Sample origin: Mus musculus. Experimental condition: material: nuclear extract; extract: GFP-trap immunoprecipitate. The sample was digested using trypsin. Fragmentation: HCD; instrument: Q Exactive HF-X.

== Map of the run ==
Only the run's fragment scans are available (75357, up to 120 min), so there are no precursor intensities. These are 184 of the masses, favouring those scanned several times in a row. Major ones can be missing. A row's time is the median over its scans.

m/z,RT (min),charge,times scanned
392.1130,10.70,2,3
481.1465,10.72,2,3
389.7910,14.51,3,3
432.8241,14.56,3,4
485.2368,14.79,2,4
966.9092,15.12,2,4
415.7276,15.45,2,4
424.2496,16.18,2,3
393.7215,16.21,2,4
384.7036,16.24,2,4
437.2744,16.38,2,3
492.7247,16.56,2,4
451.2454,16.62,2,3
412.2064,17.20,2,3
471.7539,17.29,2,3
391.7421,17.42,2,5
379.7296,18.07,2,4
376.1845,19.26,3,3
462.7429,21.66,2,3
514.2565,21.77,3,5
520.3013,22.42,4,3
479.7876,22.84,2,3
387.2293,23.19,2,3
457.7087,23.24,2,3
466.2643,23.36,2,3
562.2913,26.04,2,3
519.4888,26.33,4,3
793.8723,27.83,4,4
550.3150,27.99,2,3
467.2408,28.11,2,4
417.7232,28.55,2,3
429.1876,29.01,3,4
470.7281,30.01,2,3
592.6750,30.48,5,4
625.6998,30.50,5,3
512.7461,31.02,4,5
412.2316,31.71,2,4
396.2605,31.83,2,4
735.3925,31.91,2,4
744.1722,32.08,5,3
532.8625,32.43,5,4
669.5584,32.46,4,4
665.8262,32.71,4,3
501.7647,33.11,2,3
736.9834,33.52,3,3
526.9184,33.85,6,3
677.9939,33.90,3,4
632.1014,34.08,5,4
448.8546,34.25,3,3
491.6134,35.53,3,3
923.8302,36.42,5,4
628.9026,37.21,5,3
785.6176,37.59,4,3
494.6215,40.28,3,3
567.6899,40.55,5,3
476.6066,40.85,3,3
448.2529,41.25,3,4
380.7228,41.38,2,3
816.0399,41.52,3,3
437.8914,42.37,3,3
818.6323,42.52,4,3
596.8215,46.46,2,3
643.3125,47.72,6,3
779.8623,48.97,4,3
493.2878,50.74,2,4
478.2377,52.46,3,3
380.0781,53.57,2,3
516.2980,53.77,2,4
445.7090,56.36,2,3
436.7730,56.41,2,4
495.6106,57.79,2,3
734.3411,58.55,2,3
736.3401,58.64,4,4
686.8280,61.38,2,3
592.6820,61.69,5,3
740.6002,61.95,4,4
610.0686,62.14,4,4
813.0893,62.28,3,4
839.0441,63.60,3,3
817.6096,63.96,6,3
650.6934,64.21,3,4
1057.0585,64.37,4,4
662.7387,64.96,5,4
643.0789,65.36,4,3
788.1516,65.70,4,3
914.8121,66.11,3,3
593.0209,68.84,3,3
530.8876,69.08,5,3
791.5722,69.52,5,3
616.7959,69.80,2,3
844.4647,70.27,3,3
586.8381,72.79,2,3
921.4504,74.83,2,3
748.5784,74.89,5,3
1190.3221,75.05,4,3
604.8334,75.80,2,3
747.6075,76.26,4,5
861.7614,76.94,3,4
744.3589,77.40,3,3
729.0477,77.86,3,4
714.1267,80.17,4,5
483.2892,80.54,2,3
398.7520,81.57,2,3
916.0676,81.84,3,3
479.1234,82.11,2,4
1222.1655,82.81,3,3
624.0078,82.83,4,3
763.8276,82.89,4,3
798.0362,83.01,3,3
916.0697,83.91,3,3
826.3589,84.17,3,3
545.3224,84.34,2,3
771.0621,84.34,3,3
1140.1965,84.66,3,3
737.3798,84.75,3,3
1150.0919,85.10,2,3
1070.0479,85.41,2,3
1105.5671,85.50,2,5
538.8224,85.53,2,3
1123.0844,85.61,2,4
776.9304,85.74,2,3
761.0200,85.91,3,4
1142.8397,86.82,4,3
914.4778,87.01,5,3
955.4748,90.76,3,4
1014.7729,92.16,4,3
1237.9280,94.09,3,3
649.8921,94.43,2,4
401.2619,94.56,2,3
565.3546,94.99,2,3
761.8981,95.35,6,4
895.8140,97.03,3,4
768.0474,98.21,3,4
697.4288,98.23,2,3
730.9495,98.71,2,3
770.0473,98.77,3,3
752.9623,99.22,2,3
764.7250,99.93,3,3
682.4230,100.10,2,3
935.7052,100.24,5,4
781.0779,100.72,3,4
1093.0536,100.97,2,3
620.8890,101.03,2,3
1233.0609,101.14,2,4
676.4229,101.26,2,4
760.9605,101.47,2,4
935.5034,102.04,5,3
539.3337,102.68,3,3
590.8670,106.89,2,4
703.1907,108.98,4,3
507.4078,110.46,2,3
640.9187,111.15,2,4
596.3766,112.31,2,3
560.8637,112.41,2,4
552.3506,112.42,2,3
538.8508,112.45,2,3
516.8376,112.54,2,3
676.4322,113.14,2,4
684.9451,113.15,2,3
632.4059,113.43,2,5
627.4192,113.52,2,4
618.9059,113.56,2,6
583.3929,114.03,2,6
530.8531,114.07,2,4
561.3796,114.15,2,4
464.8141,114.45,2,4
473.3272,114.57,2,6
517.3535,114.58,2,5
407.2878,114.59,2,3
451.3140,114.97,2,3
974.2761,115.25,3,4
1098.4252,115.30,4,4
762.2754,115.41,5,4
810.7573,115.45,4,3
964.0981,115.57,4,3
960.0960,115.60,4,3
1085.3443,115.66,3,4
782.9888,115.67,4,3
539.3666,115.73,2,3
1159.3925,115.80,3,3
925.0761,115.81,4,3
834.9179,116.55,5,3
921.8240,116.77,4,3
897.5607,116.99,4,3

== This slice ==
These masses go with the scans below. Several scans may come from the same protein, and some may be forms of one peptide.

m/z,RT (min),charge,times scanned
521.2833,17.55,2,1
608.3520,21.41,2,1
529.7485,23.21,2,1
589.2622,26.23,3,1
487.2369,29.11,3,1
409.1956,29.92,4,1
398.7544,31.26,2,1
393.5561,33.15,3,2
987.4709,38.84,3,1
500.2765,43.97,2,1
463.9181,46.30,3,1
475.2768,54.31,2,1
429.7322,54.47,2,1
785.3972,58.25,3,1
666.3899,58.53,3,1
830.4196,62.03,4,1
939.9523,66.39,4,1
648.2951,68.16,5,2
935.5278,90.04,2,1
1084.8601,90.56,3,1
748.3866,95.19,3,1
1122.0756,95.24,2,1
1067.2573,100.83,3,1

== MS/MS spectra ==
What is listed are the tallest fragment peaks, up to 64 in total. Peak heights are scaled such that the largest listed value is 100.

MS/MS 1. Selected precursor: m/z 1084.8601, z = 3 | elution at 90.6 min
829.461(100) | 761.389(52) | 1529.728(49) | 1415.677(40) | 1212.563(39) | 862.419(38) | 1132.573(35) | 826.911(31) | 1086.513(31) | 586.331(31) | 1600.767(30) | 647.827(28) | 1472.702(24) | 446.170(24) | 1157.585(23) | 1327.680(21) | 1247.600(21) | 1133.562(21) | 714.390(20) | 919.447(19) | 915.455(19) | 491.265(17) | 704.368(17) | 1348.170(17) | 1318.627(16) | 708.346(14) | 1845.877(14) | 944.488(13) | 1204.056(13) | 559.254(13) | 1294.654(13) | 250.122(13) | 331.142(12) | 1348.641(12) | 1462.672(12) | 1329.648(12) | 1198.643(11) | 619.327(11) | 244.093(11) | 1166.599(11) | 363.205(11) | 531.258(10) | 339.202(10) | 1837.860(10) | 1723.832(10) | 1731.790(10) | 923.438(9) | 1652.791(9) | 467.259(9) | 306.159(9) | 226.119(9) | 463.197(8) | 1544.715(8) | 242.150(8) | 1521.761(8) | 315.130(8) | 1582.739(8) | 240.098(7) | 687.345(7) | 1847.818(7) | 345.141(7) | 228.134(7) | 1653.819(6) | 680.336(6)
Top candidate: MAQDLKDIIEHLNMAGGPADTSDPLQQICK (prob. 0.99)
Protein: Nuclear pore glycoprotein p62 (Nup62, Q63850)
Matched peaks: 250.122 -> y2; 363.205 -> y3; 491.265 -> y4; 619.327 -> y5; 829.461 -> y7; 944.488 -> y8; 1132.573 -> y10; 1247.600 -> y11; 1318.627 -> y12; 1415.677 -> y13; 708.346 -> y13²⁺; 1472.702 -> y14; 1529.728 -> y15; 1600.767 -> y16; 1731.790 -> y17; 1845.877 -> y18; 923.438 -> y18²⁺; 331.142 -> b3; 446.170 -> b4; 559.254 -> b5; 687.345 -> b6; 915.455 -> b8; 1157.585 -> b10; 1294.654 -> b11; 647.827 -> b11²⁺; 704.368 -> b12²⁺; 1521.761 -> b13; 761.389 -> b13²⁺; 1652.791 -> b14; 826.911 -> b14²⁺; 1723.832 -> b15; 862.419 -> b15²⁺; 1837.860 -> b17; 919.447 -> b17²⁺; 1212.563 -> b23²⁺; 1582.739 -> y16-H2O; 1204.056 -> b23-NH3²⁺; 1544.715 -> b29-H2O²⁺; 531.258 -> a5; 226.119 -> int(GPA); 228.134 -> int(LN); 242.150 -> int(LQ); 244.093 -> int(QD); 315.130 -> int(AQD); 339.202 -> int(PLQ); 467.259 -> int(PLQQ)

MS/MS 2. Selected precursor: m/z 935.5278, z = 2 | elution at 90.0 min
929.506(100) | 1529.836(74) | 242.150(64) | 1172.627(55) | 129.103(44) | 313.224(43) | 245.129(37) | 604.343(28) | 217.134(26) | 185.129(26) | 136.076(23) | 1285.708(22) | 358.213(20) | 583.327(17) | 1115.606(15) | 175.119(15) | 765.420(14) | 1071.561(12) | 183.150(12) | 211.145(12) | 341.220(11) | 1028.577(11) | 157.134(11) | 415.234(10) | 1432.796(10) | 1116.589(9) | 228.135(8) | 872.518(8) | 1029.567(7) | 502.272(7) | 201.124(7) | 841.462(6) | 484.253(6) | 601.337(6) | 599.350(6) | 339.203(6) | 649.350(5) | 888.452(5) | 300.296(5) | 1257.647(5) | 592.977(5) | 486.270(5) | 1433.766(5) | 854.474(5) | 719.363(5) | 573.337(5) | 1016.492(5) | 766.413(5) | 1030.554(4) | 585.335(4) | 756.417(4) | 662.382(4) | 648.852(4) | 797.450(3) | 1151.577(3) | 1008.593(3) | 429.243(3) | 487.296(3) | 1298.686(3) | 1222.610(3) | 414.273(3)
Top candidate: LAGVPFLGSVPLDSQLTR (prob. 0.99)
Protein: Cytosolic Fe-S cluster assembly factor NUBP2 (Nubp2, Q9R061)
Matched peaks: 175.119 -> y1; 604.343 -> y5; 719.363 -> y6; 929.506 -> y8; 1028.577 -> y9; 1115.606 -> y10; 1172.627 -> y11; 1285.708 -> y12; 1529.836 -> y14; 765.420 -> y14²⁺; 185.129 -> b2; 242.150 -> b3; 341.220 -> b4; 585.335 -> b6; 756.417 -> y14-H2O²⁺; 157.134 -> a2; 313.224 -> a4; 183.150 -> int(PL-CO); 211.145 -> int(PL); 217.134 -> int(PF-CO); 228.135 -> int(AGV); 245.129 -> int(PF); 358.213 -> int(PFL); 415.234 -> int(PFLG); 601.337 -> int(PFLGSV)

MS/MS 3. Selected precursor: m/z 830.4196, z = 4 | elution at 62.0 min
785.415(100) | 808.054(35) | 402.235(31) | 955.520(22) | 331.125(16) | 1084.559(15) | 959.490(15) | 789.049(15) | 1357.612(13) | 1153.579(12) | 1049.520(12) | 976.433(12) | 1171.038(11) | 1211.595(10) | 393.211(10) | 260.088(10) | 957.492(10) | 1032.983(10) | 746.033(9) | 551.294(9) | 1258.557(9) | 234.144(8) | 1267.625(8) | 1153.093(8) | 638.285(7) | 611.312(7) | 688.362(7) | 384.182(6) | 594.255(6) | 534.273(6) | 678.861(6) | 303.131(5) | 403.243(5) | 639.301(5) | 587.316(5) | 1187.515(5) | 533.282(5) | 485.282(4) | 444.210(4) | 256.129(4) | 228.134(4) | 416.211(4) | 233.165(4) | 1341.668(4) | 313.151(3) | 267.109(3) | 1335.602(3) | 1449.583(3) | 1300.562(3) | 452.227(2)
Top candidate: SDGAIGHYSGGGQAVKEWLLAHEGIPTGQPASK (prob. 0.90)
Protein: Methylated-DNA--protein-cysteine methyltransferase (Mgmt, P26187)
Matched peaks: 234.144 -> y2; 402.235 -> y4; 587.316 -> y6; 688.362 -> y7; 785.415 -> y8; 393.211 -> y8²⁺; 955.520 -> y10; 1084.559 -> y11; 611.312 -> y12²⁺; 260.088 -> b3; 331.125 -> b4; 444.210 -> b5; 638.285 -> b7; 1187.515 -> b13; 594.255 -> b13²⁺; 1357.612 -> b15; 1049.520 -> b21²⁺; 1267.625 -> b25²⁺; 534.273 -> y11-NH3²⁺; 303.131 -> a4; 416.211 -> a5; 256.129 -> int(PTG); 267.109 -> int(HE)

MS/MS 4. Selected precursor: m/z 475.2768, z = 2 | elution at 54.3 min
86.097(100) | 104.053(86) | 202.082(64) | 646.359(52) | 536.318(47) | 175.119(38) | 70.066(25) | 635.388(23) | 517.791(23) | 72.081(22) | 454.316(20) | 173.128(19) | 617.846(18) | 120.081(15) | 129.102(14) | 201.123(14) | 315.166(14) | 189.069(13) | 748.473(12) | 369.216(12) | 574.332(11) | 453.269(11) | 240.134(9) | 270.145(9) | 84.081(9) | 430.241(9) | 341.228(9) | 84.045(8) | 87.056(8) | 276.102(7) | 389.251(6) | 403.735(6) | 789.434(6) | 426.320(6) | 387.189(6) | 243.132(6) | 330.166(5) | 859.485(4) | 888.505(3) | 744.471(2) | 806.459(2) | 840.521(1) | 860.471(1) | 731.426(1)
Top candidate: SNLVFLTR (prob. 0.99)
Protein: Zinc finger protein 516 (Znf516, Q7TSH3)
Matched peaks: 175.119 -> y1; 389.251 -> y3; 536.318 -> y4; 635.388 -> y5; 748.473 -> y6; 202.082 -> b2; 315.166 -> b3; 72.081 -> V immonium; 86.097 -> L/I immonium; 87.056 -> N immonium; 120.081 -> F immonium

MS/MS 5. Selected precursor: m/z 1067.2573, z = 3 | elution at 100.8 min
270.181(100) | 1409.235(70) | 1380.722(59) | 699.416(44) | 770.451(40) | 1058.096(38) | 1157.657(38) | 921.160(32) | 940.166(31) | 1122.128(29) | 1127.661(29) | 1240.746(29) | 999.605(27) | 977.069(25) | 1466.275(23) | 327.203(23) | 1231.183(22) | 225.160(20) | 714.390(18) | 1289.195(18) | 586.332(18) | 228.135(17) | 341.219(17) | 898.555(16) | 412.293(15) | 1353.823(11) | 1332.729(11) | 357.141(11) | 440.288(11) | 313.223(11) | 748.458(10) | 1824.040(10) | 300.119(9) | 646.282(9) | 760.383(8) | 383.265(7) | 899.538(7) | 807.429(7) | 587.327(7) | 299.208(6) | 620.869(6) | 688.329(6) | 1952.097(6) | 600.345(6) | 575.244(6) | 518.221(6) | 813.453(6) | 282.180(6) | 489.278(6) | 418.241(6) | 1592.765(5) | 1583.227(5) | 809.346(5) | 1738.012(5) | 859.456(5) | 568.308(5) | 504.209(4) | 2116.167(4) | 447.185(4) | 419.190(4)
Top candidate: GLVLGPSDFAQYQSQIAALLQTKAPLAATAR (prob. 0.99)
Protein: Transcription factor Sp5 (Sp5, Q9JHX2)
Matched peaks: 418.241 -> y4; 489.278 -> y5; 699.416 -> y7; 770.451 -> y8; 898.555 -> y9; 999.605 -> y10; 1127.661 -> y11; 1240.746 -> y12; 620.869 -> y12²⁺; 1353.823 -> y13; 748.458 -> y15²⁺; 1824.040 -> y18; 1952.097 -> y19; 1058.096 -> y20²⁺; 1122.128 -> y21²⁺; 1157.657 -> y22²⁺; 1231.183 -> y23²⁺; 1380.722 -> y26²⁺; 1409.235 -> y27²⁺; 270.181 -> b3; 383.265 -> b4; 440.288 -> b5; 412.293 -> a5; 282.180 -> int(APL); 300.119 -> int(PSD); 357.141 -> int(GPSD); 447.185 -> int(PSDF); 518.221 -> int(PSDFA); 646.282 -> int(PSDFAQ)

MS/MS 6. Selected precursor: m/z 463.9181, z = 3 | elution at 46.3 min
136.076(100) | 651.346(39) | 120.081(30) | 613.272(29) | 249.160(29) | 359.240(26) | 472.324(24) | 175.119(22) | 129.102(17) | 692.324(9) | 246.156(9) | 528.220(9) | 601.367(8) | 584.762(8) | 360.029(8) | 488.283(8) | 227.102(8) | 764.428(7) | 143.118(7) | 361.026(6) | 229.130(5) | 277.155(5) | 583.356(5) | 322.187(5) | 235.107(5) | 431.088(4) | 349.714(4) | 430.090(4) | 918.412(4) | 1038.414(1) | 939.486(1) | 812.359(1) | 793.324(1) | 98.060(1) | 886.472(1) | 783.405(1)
Top candidate: FDKSVDPEIIAR (prob. 0.99)
Protein: ATP-dependent zinc metalloprotease YME1L1 (Yme1l1, O88967)
Matched peaks: 175.119 -> y1; 246.156 -> y2; 359.240 -> y3; 472.324 -> y4; 601.367 -> y5; 349.714 -> y6²⁺; 692.324 -> b6; 229.130 -> y2-NH3; 583.356 -> y5-H2O; 235.107 -> a2; 120.081 -> F immonium

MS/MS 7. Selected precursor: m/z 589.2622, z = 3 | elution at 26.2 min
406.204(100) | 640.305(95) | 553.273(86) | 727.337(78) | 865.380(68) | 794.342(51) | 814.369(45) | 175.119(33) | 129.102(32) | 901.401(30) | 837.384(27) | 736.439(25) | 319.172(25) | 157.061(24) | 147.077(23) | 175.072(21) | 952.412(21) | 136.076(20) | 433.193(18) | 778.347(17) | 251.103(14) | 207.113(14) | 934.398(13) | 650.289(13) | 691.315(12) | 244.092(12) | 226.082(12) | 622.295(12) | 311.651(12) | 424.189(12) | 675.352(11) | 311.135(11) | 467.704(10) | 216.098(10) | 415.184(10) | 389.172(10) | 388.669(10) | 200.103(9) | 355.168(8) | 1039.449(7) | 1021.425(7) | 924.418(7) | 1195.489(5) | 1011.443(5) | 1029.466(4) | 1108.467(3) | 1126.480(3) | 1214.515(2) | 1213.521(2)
Top candidate: DYRQSSGASSSSFSSGR (prob. 0.99)
Protein: Putative ATP-dependent RNA helicase Pl10 (D1Pas1, P16381)
Matched peaks: 175.119 -> y1; 319.172 -> y3; 406.204 -> y4; 553.273 -> y5; 640.305 -> y6; 727.337 -> y7; 814.369 -> y8; 901.401 -> y9; 1029.466 -> y11; 650.289 -> b5; 794.342 -> b7; 865.380 -> b8; 433.193 -> b8²⁺; 952.412 -> b9; 1039.449 -> b10; 1126.480 -> b11; 622.295 -> y6-H2O; 311.651 -> y6-H2O²⁺; 355.168 -> y7-H2O²⁺; 1011.443 -> y11-H2O; 388.669 -> b7-H2O²⁺; 424.189 -> b8-H2O²⁺; 934.398 -> b9-H2O; 467.704 -> b9-H2O²⁺; 1021.425 -> b10-H2O; 1108.467 -> b11-H2O; 1195.489 -> b12-H2O; 251.103 -> a2; 837.384 -> a8; 924.418 -> a9; 147.077 -> int(SS-CO); 157.061 -> int(SS-H2O); 175.072 -> int(SS); 216.098 -> int(QS); 136.076 -> Y immonium

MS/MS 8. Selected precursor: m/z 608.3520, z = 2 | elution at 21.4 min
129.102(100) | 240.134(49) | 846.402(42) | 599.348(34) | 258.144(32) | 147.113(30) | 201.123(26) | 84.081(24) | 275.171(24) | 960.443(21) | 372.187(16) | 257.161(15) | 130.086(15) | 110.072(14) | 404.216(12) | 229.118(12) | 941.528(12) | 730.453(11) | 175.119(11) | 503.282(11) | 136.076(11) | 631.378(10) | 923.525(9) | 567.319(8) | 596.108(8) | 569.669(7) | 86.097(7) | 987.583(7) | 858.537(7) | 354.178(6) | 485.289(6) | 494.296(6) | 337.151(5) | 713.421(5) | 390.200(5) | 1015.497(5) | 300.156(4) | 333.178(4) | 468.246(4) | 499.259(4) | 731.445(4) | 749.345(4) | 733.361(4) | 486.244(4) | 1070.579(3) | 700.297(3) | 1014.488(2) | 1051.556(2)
Top candidate: EVEKVKLDQK (prob. 0.99)
Protein: Nuclear pore glycoprotein p62 (Nup62, Q63850)
Matched peaks: 147.113 -> y1; 275.171 -> y2; 390.200 -> y3; 503.282 -> y4; 631.378 -> y5; 730.453 -> y6; 858.537 -> y7; 987.583 -> y8; 494.296 -> y8²⁺; 229.118 -> b2; 713.421 -> b6; 941.528 -> b8; 129.102 -> y1-H2O; 130.086 -> y1-NH3; 257.161 -> y2-H2O; 258.144 -> y2-NH3; 372.187 -> y3-H2O; 485.289 -> y8-H2O²⁺; 468.246 -> b4-H2O; 567.319 -> b5-H2O; 923.525 -> b8-H2O; 201.123 -> a2; 599.348 -> precursor-H2O²⁺; 84.081 -> K-NH3 immonium; 86.097 -> L/I immonium

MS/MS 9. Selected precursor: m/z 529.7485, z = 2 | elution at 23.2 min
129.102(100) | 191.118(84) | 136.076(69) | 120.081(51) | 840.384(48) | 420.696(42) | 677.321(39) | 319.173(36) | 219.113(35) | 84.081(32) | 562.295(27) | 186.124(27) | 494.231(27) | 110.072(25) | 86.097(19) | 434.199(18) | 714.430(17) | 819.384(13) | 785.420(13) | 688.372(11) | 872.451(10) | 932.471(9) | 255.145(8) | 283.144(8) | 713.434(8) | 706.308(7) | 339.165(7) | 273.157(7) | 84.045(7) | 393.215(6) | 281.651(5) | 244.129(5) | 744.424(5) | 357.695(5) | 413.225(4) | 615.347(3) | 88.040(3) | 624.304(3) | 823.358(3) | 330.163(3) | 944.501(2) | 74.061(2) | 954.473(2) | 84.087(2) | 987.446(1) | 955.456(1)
Top candidate: AFYDKDGSR (prob. 0.99)
Protein: Putative ATP-dependent RNA helicase Pl10 (D1Pas1, P16381)
Matched peaks: 319.173 -> y3; 434.199 -> y4; 562.295 -> y5; 281.651 -> y5²⁺; 677.321 -> y6; 339.165 -> y6²⁺; 840.384 -> y7; 420.696 -> y7²⁺; 987.446 -> y8; 494.231 -> y8²⁺; 219.113 -> b2; 823.358 -> y7-NH3; 191.118 -> a2; 244.129 -> int(DK); 84.081 -> K-NH3 immonium; 88.040 -> D immonium; 120.081 -> F immonium; 136.076 -> Y immonium

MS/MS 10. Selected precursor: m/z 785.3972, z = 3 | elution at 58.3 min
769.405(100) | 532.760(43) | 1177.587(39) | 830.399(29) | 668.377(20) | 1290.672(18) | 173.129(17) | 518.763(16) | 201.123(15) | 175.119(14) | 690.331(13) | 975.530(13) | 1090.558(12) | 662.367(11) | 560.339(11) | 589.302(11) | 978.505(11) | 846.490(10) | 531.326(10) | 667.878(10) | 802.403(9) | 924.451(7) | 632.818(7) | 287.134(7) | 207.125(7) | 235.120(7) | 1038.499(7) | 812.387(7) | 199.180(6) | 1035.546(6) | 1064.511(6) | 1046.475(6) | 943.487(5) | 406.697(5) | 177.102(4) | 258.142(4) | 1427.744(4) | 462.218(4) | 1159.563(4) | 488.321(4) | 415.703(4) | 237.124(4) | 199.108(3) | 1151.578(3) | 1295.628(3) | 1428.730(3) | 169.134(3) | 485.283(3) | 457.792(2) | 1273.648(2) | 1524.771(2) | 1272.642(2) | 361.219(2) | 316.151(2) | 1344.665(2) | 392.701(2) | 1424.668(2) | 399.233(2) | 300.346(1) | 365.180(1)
Top candidate: RELSENTPHLSDEALMGLSVR (prob. 0.99)
Protein: Transcription factor MafF (Maff, O54791)
Matched peaks: 175.119 -> y1; 361.219 -> y3; 531.326 -> y5; 662.367 -> y6; 846.490 -> y8; 975.530 -> y9; 1090.558 -> y10; 1290.672 -> y12; 1427.744 -> y13; 1524.771 -> y14; 399.233 -> b3; 365.180 -> b6²⁺; 830.399 -> b7; 415.703 -> b7²⁺; 1064.511 -> b9; 532.760 -> b9²⁺; 1177.587 -> b10; 589.302 -> b10²⁺; 632.818 -> b11²⁺; 690.331 -> b12²⁺; 1273.648 -> y12-NH3; 812.387 -> b7-H2O; 406.697 -> b7-H2O²⁺; 802.403 -> a7; 173.129 -> int(LS-CO); 199.108 -> int(TP); 201.123 -> int(LS); 207.125 -> int(PH-CO); 235.120 -> int(PH); 258.142 -> int(GLS); 316.151 -> int(LSD)

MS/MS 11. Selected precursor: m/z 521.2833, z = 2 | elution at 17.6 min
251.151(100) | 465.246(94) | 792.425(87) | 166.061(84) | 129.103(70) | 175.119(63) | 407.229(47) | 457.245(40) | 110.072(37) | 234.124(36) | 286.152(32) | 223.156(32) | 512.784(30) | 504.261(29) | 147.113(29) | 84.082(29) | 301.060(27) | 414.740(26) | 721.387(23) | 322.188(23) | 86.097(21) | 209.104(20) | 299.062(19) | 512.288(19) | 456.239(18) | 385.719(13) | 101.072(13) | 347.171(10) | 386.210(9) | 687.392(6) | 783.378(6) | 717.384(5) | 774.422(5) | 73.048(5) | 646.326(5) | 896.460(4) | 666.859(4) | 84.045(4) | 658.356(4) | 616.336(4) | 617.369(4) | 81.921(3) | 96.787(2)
Top candidate: no reliable match

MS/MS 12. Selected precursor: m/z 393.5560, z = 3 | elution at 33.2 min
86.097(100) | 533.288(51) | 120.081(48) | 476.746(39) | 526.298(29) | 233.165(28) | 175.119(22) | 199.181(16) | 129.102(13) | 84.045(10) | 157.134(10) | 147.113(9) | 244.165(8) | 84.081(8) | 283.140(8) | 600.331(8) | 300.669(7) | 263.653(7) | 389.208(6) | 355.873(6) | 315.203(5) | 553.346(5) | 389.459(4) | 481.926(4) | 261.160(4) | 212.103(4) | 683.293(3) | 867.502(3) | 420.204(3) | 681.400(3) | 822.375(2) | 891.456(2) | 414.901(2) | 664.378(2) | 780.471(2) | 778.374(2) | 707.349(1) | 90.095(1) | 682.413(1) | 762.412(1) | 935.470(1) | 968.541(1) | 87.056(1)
Top candidate: ILLRESYER (prob. 0.95)
Protein: ATP-dependent zinc metalloprotease YME1L1 (Yme1l1, O88967)
Matched peaks: 175.119 -> y1; 683.293 -> y5; 420.204 -> y6²⁺; 476.746 -> y7²⁺; 533.288 -> y8²⁺; 822.375 -> y6-NH3; 199.181 -> a2; 84.045 -> E-H2O immonium; 86.097 -> L/I immonium

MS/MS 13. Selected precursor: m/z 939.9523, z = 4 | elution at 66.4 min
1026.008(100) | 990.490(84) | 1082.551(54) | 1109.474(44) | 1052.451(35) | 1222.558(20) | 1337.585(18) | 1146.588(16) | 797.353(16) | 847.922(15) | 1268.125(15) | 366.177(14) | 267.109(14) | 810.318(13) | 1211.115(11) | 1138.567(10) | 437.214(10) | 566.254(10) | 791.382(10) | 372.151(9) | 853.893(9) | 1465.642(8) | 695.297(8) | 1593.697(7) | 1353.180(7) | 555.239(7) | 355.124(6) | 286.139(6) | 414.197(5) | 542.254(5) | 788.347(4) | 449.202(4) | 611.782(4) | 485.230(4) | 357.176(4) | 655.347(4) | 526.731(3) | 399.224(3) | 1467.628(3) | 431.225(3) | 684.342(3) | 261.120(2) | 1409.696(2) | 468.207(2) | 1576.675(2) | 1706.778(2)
Top candidate: (ac)-SHVAEEDELGLDQQLAGLDLTSRDSQSGGSTASKGR (prob. 0.90)
Protein: Putative ATP-dependent RNA helicase Pl10 (D1Pas1, P16381)
Matched peaks: 791.382 -> y16²⁺; 847.922 -> y17²⁺; 990.490 -> y20²⁺; 1026.008 -> y21²⁺; 684.342 -> y21³⁺; 1082.551 -> y22²⁺; 1146.588 -> y23²⁺; 1268.125 -> y25²⁺; 1353.180 -> y27²⁺; 267.109 -> b2; 366.177 -> b3; 437.214 -> b4; 566.254 -> b5; 695.297 -> b6; 810.318 -> b7; 1052.451 -> b9; 526.731 -> b9²⁺; 1109.474 -> b10; 555.239 -> b10²⁺; 1222.558 -> b11; 611.782 -> b11²⁺; 1337.585 -> b12; 1465.642 -> b13; 1593.697 -> b14; 797.353 -> b14²⁺; 1706.778 -> b15; 853.893 -> b15²⁺; 1576.675 -> b14-NH3; 788.347 -> b14-H2O²⁺; 286.139 -> int(GLD); 357.176 -> int(LDQ); 372.151 -> int(DQQ); 399.224 -> int(LGLD); 414.197 -> int(GLDQ)

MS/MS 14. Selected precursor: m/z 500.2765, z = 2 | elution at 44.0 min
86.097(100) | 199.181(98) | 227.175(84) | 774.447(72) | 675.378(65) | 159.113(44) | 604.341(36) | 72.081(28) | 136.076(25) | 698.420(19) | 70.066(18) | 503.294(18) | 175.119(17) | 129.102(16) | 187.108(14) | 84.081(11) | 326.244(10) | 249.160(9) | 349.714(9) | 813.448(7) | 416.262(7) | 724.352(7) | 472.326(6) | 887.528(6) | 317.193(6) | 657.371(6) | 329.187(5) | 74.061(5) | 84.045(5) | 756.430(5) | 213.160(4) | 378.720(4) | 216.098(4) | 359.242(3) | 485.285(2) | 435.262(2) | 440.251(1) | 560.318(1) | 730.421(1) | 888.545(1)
Compared with scan 6, the neutral mass is about 390.19 Da lighter. Shared peaks include scan 6's y1, y3, y4 and y6²⁺.
Top candidate: SVDPEIIAR (prob. 0.99)
Protein: ATP-dependent zinc metalloprotease YME1L1 (Yme1l1, O88967)
Matched peaks: 175.119 -> y1; 359.242 -> y3; 472.326 -> y4; 698.420 -> y6; 349.714 -> y6²⁺; 813.448 -> y7; 187.108 -> b2; 159.113 -> a2; 70.066 -> P immonium; 72.081 -> V immonium; 84.045 -> E-H2O immonium; 86.097 -> L/I immonium
Looks chimeric with: LLVATSVAAR, charge 2, m/z 500.81; its peaks: 227.175 -> b2; 317.193 -> y3; 326.244 -> b3; 416.262 -> y4; 503.294 -> y5; 604.341 -> y6; 675.378 -> y7; 774.447 -> y8; 887.528 -> y9

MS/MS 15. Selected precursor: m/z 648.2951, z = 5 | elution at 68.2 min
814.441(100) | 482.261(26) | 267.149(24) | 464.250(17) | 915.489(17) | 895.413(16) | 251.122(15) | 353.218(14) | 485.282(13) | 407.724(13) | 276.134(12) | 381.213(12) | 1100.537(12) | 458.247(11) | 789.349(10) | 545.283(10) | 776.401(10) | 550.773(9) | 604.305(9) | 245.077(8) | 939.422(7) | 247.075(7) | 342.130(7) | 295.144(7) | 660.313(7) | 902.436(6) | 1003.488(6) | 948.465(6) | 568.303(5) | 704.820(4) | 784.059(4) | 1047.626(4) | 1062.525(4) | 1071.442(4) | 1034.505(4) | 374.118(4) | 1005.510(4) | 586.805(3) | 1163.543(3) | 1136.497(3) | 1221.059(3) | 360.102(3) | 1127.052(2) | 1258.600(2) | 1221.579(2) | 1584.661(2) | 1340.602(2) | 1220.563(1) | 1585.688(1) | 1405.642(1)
Top candidate: GAFFMDEDEEVYKRDFSAPTLEDHFNK (prob. 0.90)
Protein: Microfibrillar-associated protein 1A (Mfap1a, C0HKD8)
Matched peaks: 545.283 -> y4; 660.313 -> y5; 789.349 -> y6; 902.436 -> y7; 1003.488 -> y8; 1100.537 -> y9; 550.773 -> y9²⁺; 1258.600 -> y11; 1220.563 -> y20²⁺; 895.413 -> y22³⁺; 276.134 -> b3; 1221.059 -> y20²⁺ 13C

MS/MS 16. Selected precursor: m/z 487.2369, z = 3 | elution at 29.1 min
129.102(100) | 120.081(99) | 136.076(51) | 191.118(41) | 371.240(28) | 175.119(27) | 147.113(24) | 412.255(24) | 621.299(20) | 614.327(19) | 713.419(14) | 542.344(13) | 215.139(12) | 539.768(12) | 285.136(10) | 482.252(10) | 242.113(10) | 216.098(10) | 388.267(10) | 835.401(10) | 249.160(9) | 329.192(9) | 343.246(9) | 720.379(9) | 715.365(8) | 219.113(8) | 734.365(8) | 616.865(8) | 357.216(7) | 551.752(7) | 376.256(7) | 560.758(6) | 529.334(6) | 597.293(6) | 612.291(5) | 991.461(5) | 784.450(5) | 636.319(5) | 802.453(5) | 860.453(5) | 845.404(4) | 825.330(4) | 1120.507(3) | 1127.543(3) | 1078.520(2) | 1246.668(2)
Relative to scan 9, this peptide measures about 401.21 Da heavier. Shared peaks include that scan's b2. Shifted by that mass, divided by the ion's charge: scan 9's y3 to 720.379 (y6 here), y4 to 835.401 (y7 here), y5²⁺ to 482.252 (y8²⁺ here), y6 to 1078.520 (y9 here), y6²⁺ to 539.768 (y9²⁺ here).
Top candidate: AFYDKDGSRWSK (prob. 0.99)
Protein: Putative ATP-dependent RNA helicase Pl10 (D1Pas1, P16381)
Matched peaks: 147.113 -> y1; 720.379 -> y6; 835.401 -> y7; 482.252 -> y8²⁺; 1078.520 -> y9; 539.768 -> y9²⁺; 621.299 -> y10²⁺; 219.113 -> b2; 129.102 -> y1-H2O; 612.291 -> y10-H2O²⁺; 191.118 -> a2; 120.081 -> F immonium; 136.076 -> Y immonium

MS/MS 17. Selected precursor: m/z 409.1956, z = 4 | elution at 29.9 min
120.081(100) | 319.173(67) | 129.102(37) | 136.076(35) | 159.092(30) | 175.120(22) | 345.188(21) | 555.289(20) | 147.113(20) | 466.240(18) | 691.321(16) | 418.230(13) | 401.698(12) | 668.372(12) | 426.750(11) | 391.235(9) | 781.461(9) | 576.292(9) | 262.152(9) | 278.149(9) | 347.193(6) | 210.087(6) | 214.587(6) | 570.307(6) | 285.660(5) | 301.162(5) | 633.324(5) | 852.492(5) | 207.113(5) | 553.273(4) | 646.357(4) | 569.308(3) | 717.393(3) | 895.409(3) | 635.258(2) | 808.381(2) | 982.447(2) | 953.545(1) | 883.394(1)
Top candidate: WSKDKDAYSSFGSR (prob. 0.90)
Protein: Putative ATP-dependent RNA helicase Pl10 (D1Pas1, P16381)
Matched peaks: 175.120 -> y1; 262.152 -> y2; 319.173 -> y3; 466.240 -> y4; 553.273 -> y5; 301.162 -> y3-H2O; 120.081 -> F immonium; 136.076 -> Y immonium; 159.092 -> W immonium
Looks chimeric with: NGTTALIHAAEK, charge 3, m/z 409.22; its peaks: 147.113 -> y1; 347.193 -> y3; 418.230 -> y4; 555.289 -> y5; 668.372 -> y6; 781.461 -> y7; 852.492 -> y8; 953.545 -> y9

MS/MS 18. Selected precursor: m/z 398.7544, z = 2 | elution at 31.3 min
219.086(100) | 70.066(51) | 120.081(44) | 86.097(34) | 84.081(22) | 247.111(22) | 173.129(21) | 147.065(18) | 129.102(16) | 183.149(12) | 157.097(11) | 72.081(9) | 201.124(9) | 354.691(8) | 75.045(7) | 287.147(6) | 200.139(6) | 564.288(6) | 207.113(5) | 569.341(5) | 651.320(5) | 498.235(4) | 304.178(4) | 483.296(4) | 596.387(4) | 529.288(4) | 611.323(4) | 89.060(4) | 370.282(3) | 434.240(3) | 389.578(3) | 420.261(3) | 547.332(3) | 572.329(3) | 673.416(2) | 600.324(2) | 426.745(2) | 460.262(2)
Top candidate: none found

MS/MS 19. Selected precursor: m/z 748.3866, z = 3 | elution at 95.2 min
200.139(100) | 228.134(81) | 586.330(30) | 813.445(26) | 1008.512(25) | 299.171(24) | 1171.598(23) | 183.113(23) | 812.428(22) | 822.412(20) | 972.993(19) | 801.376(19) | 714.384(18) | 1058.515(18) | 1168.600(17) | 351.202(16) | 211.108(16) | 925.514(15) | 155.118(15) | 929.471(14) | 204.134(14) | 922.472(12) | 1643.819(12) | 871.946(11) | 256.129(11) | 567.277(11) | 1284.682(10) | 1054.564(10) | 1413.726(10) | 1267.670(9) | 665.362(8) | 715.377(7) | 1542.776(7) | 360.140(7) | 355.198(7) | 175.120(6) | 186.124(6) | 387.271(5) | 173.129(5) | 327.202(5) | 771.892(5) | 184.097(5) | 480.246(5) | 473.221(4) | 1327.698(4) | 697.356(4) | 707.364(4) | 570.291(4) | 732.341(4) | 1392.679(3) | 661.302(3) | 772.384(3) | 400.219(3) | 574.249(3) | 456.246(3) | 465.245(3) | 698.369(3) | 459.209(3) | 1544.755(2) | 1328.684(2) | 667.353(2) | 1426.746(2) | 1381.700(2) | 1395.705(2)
Top candidate: NLATTVTEEILEKSFSEFGK (prob. 0.99)
Protein: Heterogeneous nuclear ribonucleoprotein Q (Hnrnpr, Q8VHM5)
Matched peaks: 204.134 -> y2; 351.202 -> y3; 480.246 -> y4; 567.277 -> y5; 801.376 -> y7; 929.471 -> y8; 465.245 -> y8²⁺; 1058.515 -> y9; 1171.598 -> y10; 1284.682 -> y11; 1413.726 -> y12; 707.364 -> y12²⁺; 1542.776 -> y13; 771.892 -> y13²⁺; 1643.819 -> y14; 822.412 -> y14²⁺; 871.946 -> y15²⁺; 922.472 -> y16²⁺; 972.993 -> y17²⁺; 1008.512 -> y18²⁺; 228.134 -> b2; 299.171 -> b3; 400.219 -> b4; 186.124 -> y2-H2O; 1395.705 -> y12-H2O; 211.108 -> b2-NH3; 1168.600 -> b11-NH3; 200.139 -> a2; 360.140 -> int(TEE); 459.209 -> int(VTEE); 473.221 -> int(TEEI)
Looks chimeric with: INVNEIFYDLVR, charge 2, m/z 747.90; its peaks: 175.120 -> y1; 327.202 -> b3; 387.271 -> y3; 570.291 -> b5; 665.362 -> y5; 812.428 -> y6; 925.514 -> y7; 1054.564 -> y8; 1267.670 -> y10

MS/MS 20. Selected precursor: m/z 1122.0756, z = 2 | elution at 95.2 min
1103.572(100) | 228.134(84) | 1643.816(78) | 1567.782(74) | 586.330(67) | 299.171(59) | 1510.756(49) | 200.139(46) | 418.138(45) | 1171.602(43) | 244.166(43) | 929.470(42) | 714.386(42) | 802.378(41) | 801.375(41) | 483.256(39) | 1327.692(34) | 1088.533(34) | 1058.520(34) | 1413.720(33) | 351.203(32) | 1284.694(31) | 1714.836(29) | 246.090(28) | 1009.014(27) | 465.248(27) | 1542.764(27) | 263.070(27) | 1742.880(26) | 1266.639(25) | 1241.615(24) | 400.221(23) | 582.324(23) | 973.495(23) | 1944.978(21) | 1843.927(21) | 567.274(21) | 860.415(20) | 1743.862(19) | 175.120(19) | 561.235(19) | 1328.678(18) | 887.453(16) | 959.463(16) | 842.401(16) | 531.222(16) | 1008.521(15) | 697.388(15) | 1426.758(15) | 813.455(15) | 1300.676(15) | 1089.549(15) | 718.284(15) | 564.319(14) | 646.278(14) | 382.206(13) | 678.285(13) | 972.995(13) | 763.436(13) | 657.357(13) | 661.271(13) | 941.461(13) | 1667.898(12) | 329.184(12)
Same neutral mass as scan 19, in a different charge state and at about the same time. The peaks in common include scan 19's y9, y10, y11, y12, y13, y14, y17²⁺ and y18²⁺.
Top candidate: NLATTVTEEILEKSFSEFGK (prob. 0.99)
Protein: Heterogeneous nuclear ribonucleoprotein Q (Hnrnpr, Q8VHM5)
Matched peaks: 351.203 -> y3; 567.274 -> y5; 801.375 -> y7; 929.470 -> y8; 1058.520 -> y9; 1171.602 -> y10; 1284.694 -> y11; 1413.720 -> y12; 1542.764 -> y13; 1643.816 -> y14; 1742.880 -> y15; 1843.927 -> y16; 1944.978 -> y17; 972.995 -> y17²⁺; 1008.521 -> y18²⁺; 228.134 -> b2; 299.171 -> b3; 400.221 -> b4; 959.463 -> b9; 382.206 -> b4-H2O; 483.256 -> b5-H2O; 582.324 -> b6-H2O; 941.461 -> b9-H2O; 200.139 -> a2; 802.378 -> y7 13C; 973.495 -> y17²⁺ 13C; 1009.014 -> y18²⁺ 13C
Looks chimeric with: NMGDLFGPFYPQDYAATLPK, charge 2, m/z 1123.04; its peaks: 244.166 -> y2; 246.090 -> b2; 418.138 -> b4; 531.222 -> b5; 763.436 -> y7; 1103.572 -> y10; 1266.639 -> y11; 1510.756 -> y13; 1567.782 -> y14; 1714.836 -> y15

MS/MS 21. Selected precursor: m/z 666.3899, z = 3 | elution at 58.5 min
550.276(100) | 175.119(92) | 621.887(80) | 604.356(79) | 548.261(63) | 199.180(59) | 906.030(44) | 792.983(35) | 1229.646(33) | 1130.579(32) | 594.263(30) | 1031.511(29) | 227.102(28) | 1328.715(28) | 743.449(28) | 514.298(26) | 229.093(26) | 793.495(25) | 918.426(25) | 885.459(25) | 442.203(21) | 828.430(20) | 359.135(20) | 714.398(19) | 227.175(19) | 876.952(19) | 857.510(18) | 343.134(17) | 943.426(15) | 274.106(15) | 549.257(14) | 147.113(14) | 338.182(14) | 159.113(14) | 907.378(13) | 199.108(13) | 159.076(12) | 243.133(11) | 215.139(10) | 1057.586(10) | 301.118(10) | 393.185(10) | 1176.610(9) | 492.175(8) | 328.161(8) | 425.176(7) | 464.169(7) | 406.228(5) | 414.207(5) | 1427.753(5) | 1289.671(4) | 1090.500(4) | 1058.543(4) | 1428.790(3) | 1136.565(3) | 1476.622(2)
Top candidate: VSPEVKDVRPYIVGAIVR (prob. 0.90)
Protein: Leucine-rich repeat-containing protein 47 (Lrrc47, Q505F5)
Matched peaks: 175.119 -> y1; 621.887 -> y11²⁺; 743.449 -> y13²⁺; 792.983 -> y14²⁺; 857.510 -> y15²⁺; 906.030 -> y16²⁺; 604.356 -> y16³⁺; 159.113 -> a2

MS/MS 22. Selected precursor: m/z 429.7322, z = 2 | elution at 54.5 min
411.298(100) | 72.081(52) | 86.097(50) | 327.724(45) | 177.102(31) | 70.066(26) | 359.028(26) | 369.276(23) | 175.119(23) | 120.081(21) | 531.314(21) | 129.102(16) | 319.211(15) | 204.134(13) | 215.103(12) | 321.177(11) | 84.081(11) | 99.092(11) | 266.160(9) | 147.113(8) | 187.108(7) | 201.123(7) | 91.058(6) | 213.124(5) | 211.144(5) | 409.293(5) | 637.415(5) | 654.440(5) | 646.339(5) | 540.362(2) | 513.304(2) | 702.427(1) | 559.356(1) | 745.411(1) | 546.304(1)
Top candidate: (ac)-AVDPLSSK (prob. 0.99)
Protein: Transcription factor MafF (Maff, O54791)
Matched peaks: 147.113 -> y1; 321.177 -> y3; 531.314 -> y5; 266.160 -> y5²⁺; 646.339 -> y6; 745.411 -> y7; 213.124 -> b2; 129.102 -> y1-H2O; 513.304 -> y5-H2O; 70.066 -> P immonium; 72.081 -> V immonium; 84.081 -> K-NH3 immonium; 86.097 -> L/I immonium

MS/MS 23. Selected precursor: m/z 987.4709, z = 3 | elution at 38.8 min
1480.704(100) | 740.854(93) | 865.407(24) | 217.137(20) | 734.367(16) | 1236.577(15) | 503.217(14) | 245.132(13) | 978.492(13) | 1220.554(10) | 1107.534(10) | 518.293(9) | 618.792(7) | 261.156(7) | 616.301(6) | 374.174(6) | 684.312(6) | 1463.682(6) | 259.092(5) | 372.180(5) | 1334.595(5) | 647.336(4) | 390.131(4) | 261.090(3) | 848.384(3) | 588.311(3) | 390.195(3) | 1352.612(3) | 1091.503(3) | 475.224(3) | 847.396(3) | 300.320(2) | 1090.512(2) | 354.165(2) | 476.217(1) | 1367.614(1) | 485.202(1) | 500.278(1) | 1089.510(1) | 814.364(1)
Top candidate: unassigned

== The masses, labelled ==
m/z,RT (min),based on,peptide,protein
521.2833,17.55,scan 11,unknown,-
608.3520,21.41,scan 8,EVEKVKLDQK,Nup62
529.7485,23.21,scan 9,AFYDKDGSR,D1Pas1
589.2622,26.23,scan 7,DYRQSSGASSSSFSSGR,D1Pas1
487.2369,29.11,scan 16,AFYDKDGSRWSK,D1Pas1
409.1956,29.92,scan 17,WSKDKDAYSSFGSR,D1Pas1
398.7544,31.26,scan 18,unknown,-
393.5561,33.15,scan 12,ILLRESYER,Yme1l1
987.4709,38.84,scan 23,unknown,-
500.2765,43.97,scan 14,SVDPEIIAR,Yme1l1
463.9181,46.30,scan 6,FDKSVDPEIIAR,Yme1l1
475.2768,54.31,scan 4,SNLVFLTR,Znf516
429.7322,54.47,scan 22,(ac)-AVDPLSSK,Maff
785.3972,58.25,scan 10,RELSENTPHLSDEALMGLSVR,Maff
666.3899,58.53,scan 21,VSPEVKDVRPYIVGAIVR,Lrrc47
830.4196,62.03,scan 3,SDGAIGHYSGGGQAVKEWLLAHEGIPTGQPASK,Mgmt
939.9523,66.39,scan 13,(ac)-SHVAEEDELGLDQQLAGLDLTSRDSQSGGSTASKGR,D1Pas1
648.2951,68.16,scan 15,GAFFMDEDEEVYKRDFSAPTLEDHFNK,Mfap1a
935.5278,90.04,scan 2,LAGVPFLGSVPLDSQLTR,Nubp2
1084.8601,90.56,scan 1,MAQDLKDIIEHLNMAGGPADTSDPLQQICK,Nup62
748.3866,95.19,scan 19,NLATTVTEEILEKSFSEFGK,Hnrnpr
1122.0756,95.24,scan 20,NLATTVTEEILEKSFSEFGK,Hnrnpr
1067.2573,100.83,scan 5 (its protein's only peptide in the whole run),GLVLGPSDFAQYQSQIAALLQTKAPLAATAR,Sp5 (rests on one peptide)

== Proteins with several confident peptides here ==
- Scans 1 and 8: 2 peptides of Nuclear pore glycoprotein p62 (Nup62, Q63850). These scans cover residues 382-391 and 451-480 of its 526 residues.
- Scans 6, 12 and 14: 3 peptides of ATP-dependent zinc metalloprotease YME1L1 (Yme1l1, O88967). These scans cover residues 467-478 and 665-673 of its 715 residues.
- Scans 7, 9, 13, 16 and 17: 5 peptides of Putative ATP-dependent RNA helicase Pl10 (D1Pas1, P16381). These scans cover residues 2-37, 51-73 and 599-615 of its 660 residues.
- Scans 10 and 22: 2 peptides of Transcription factor MafF (Maff, O54791). These scans cover residues 2-9 and 15-35 of its 156 residues.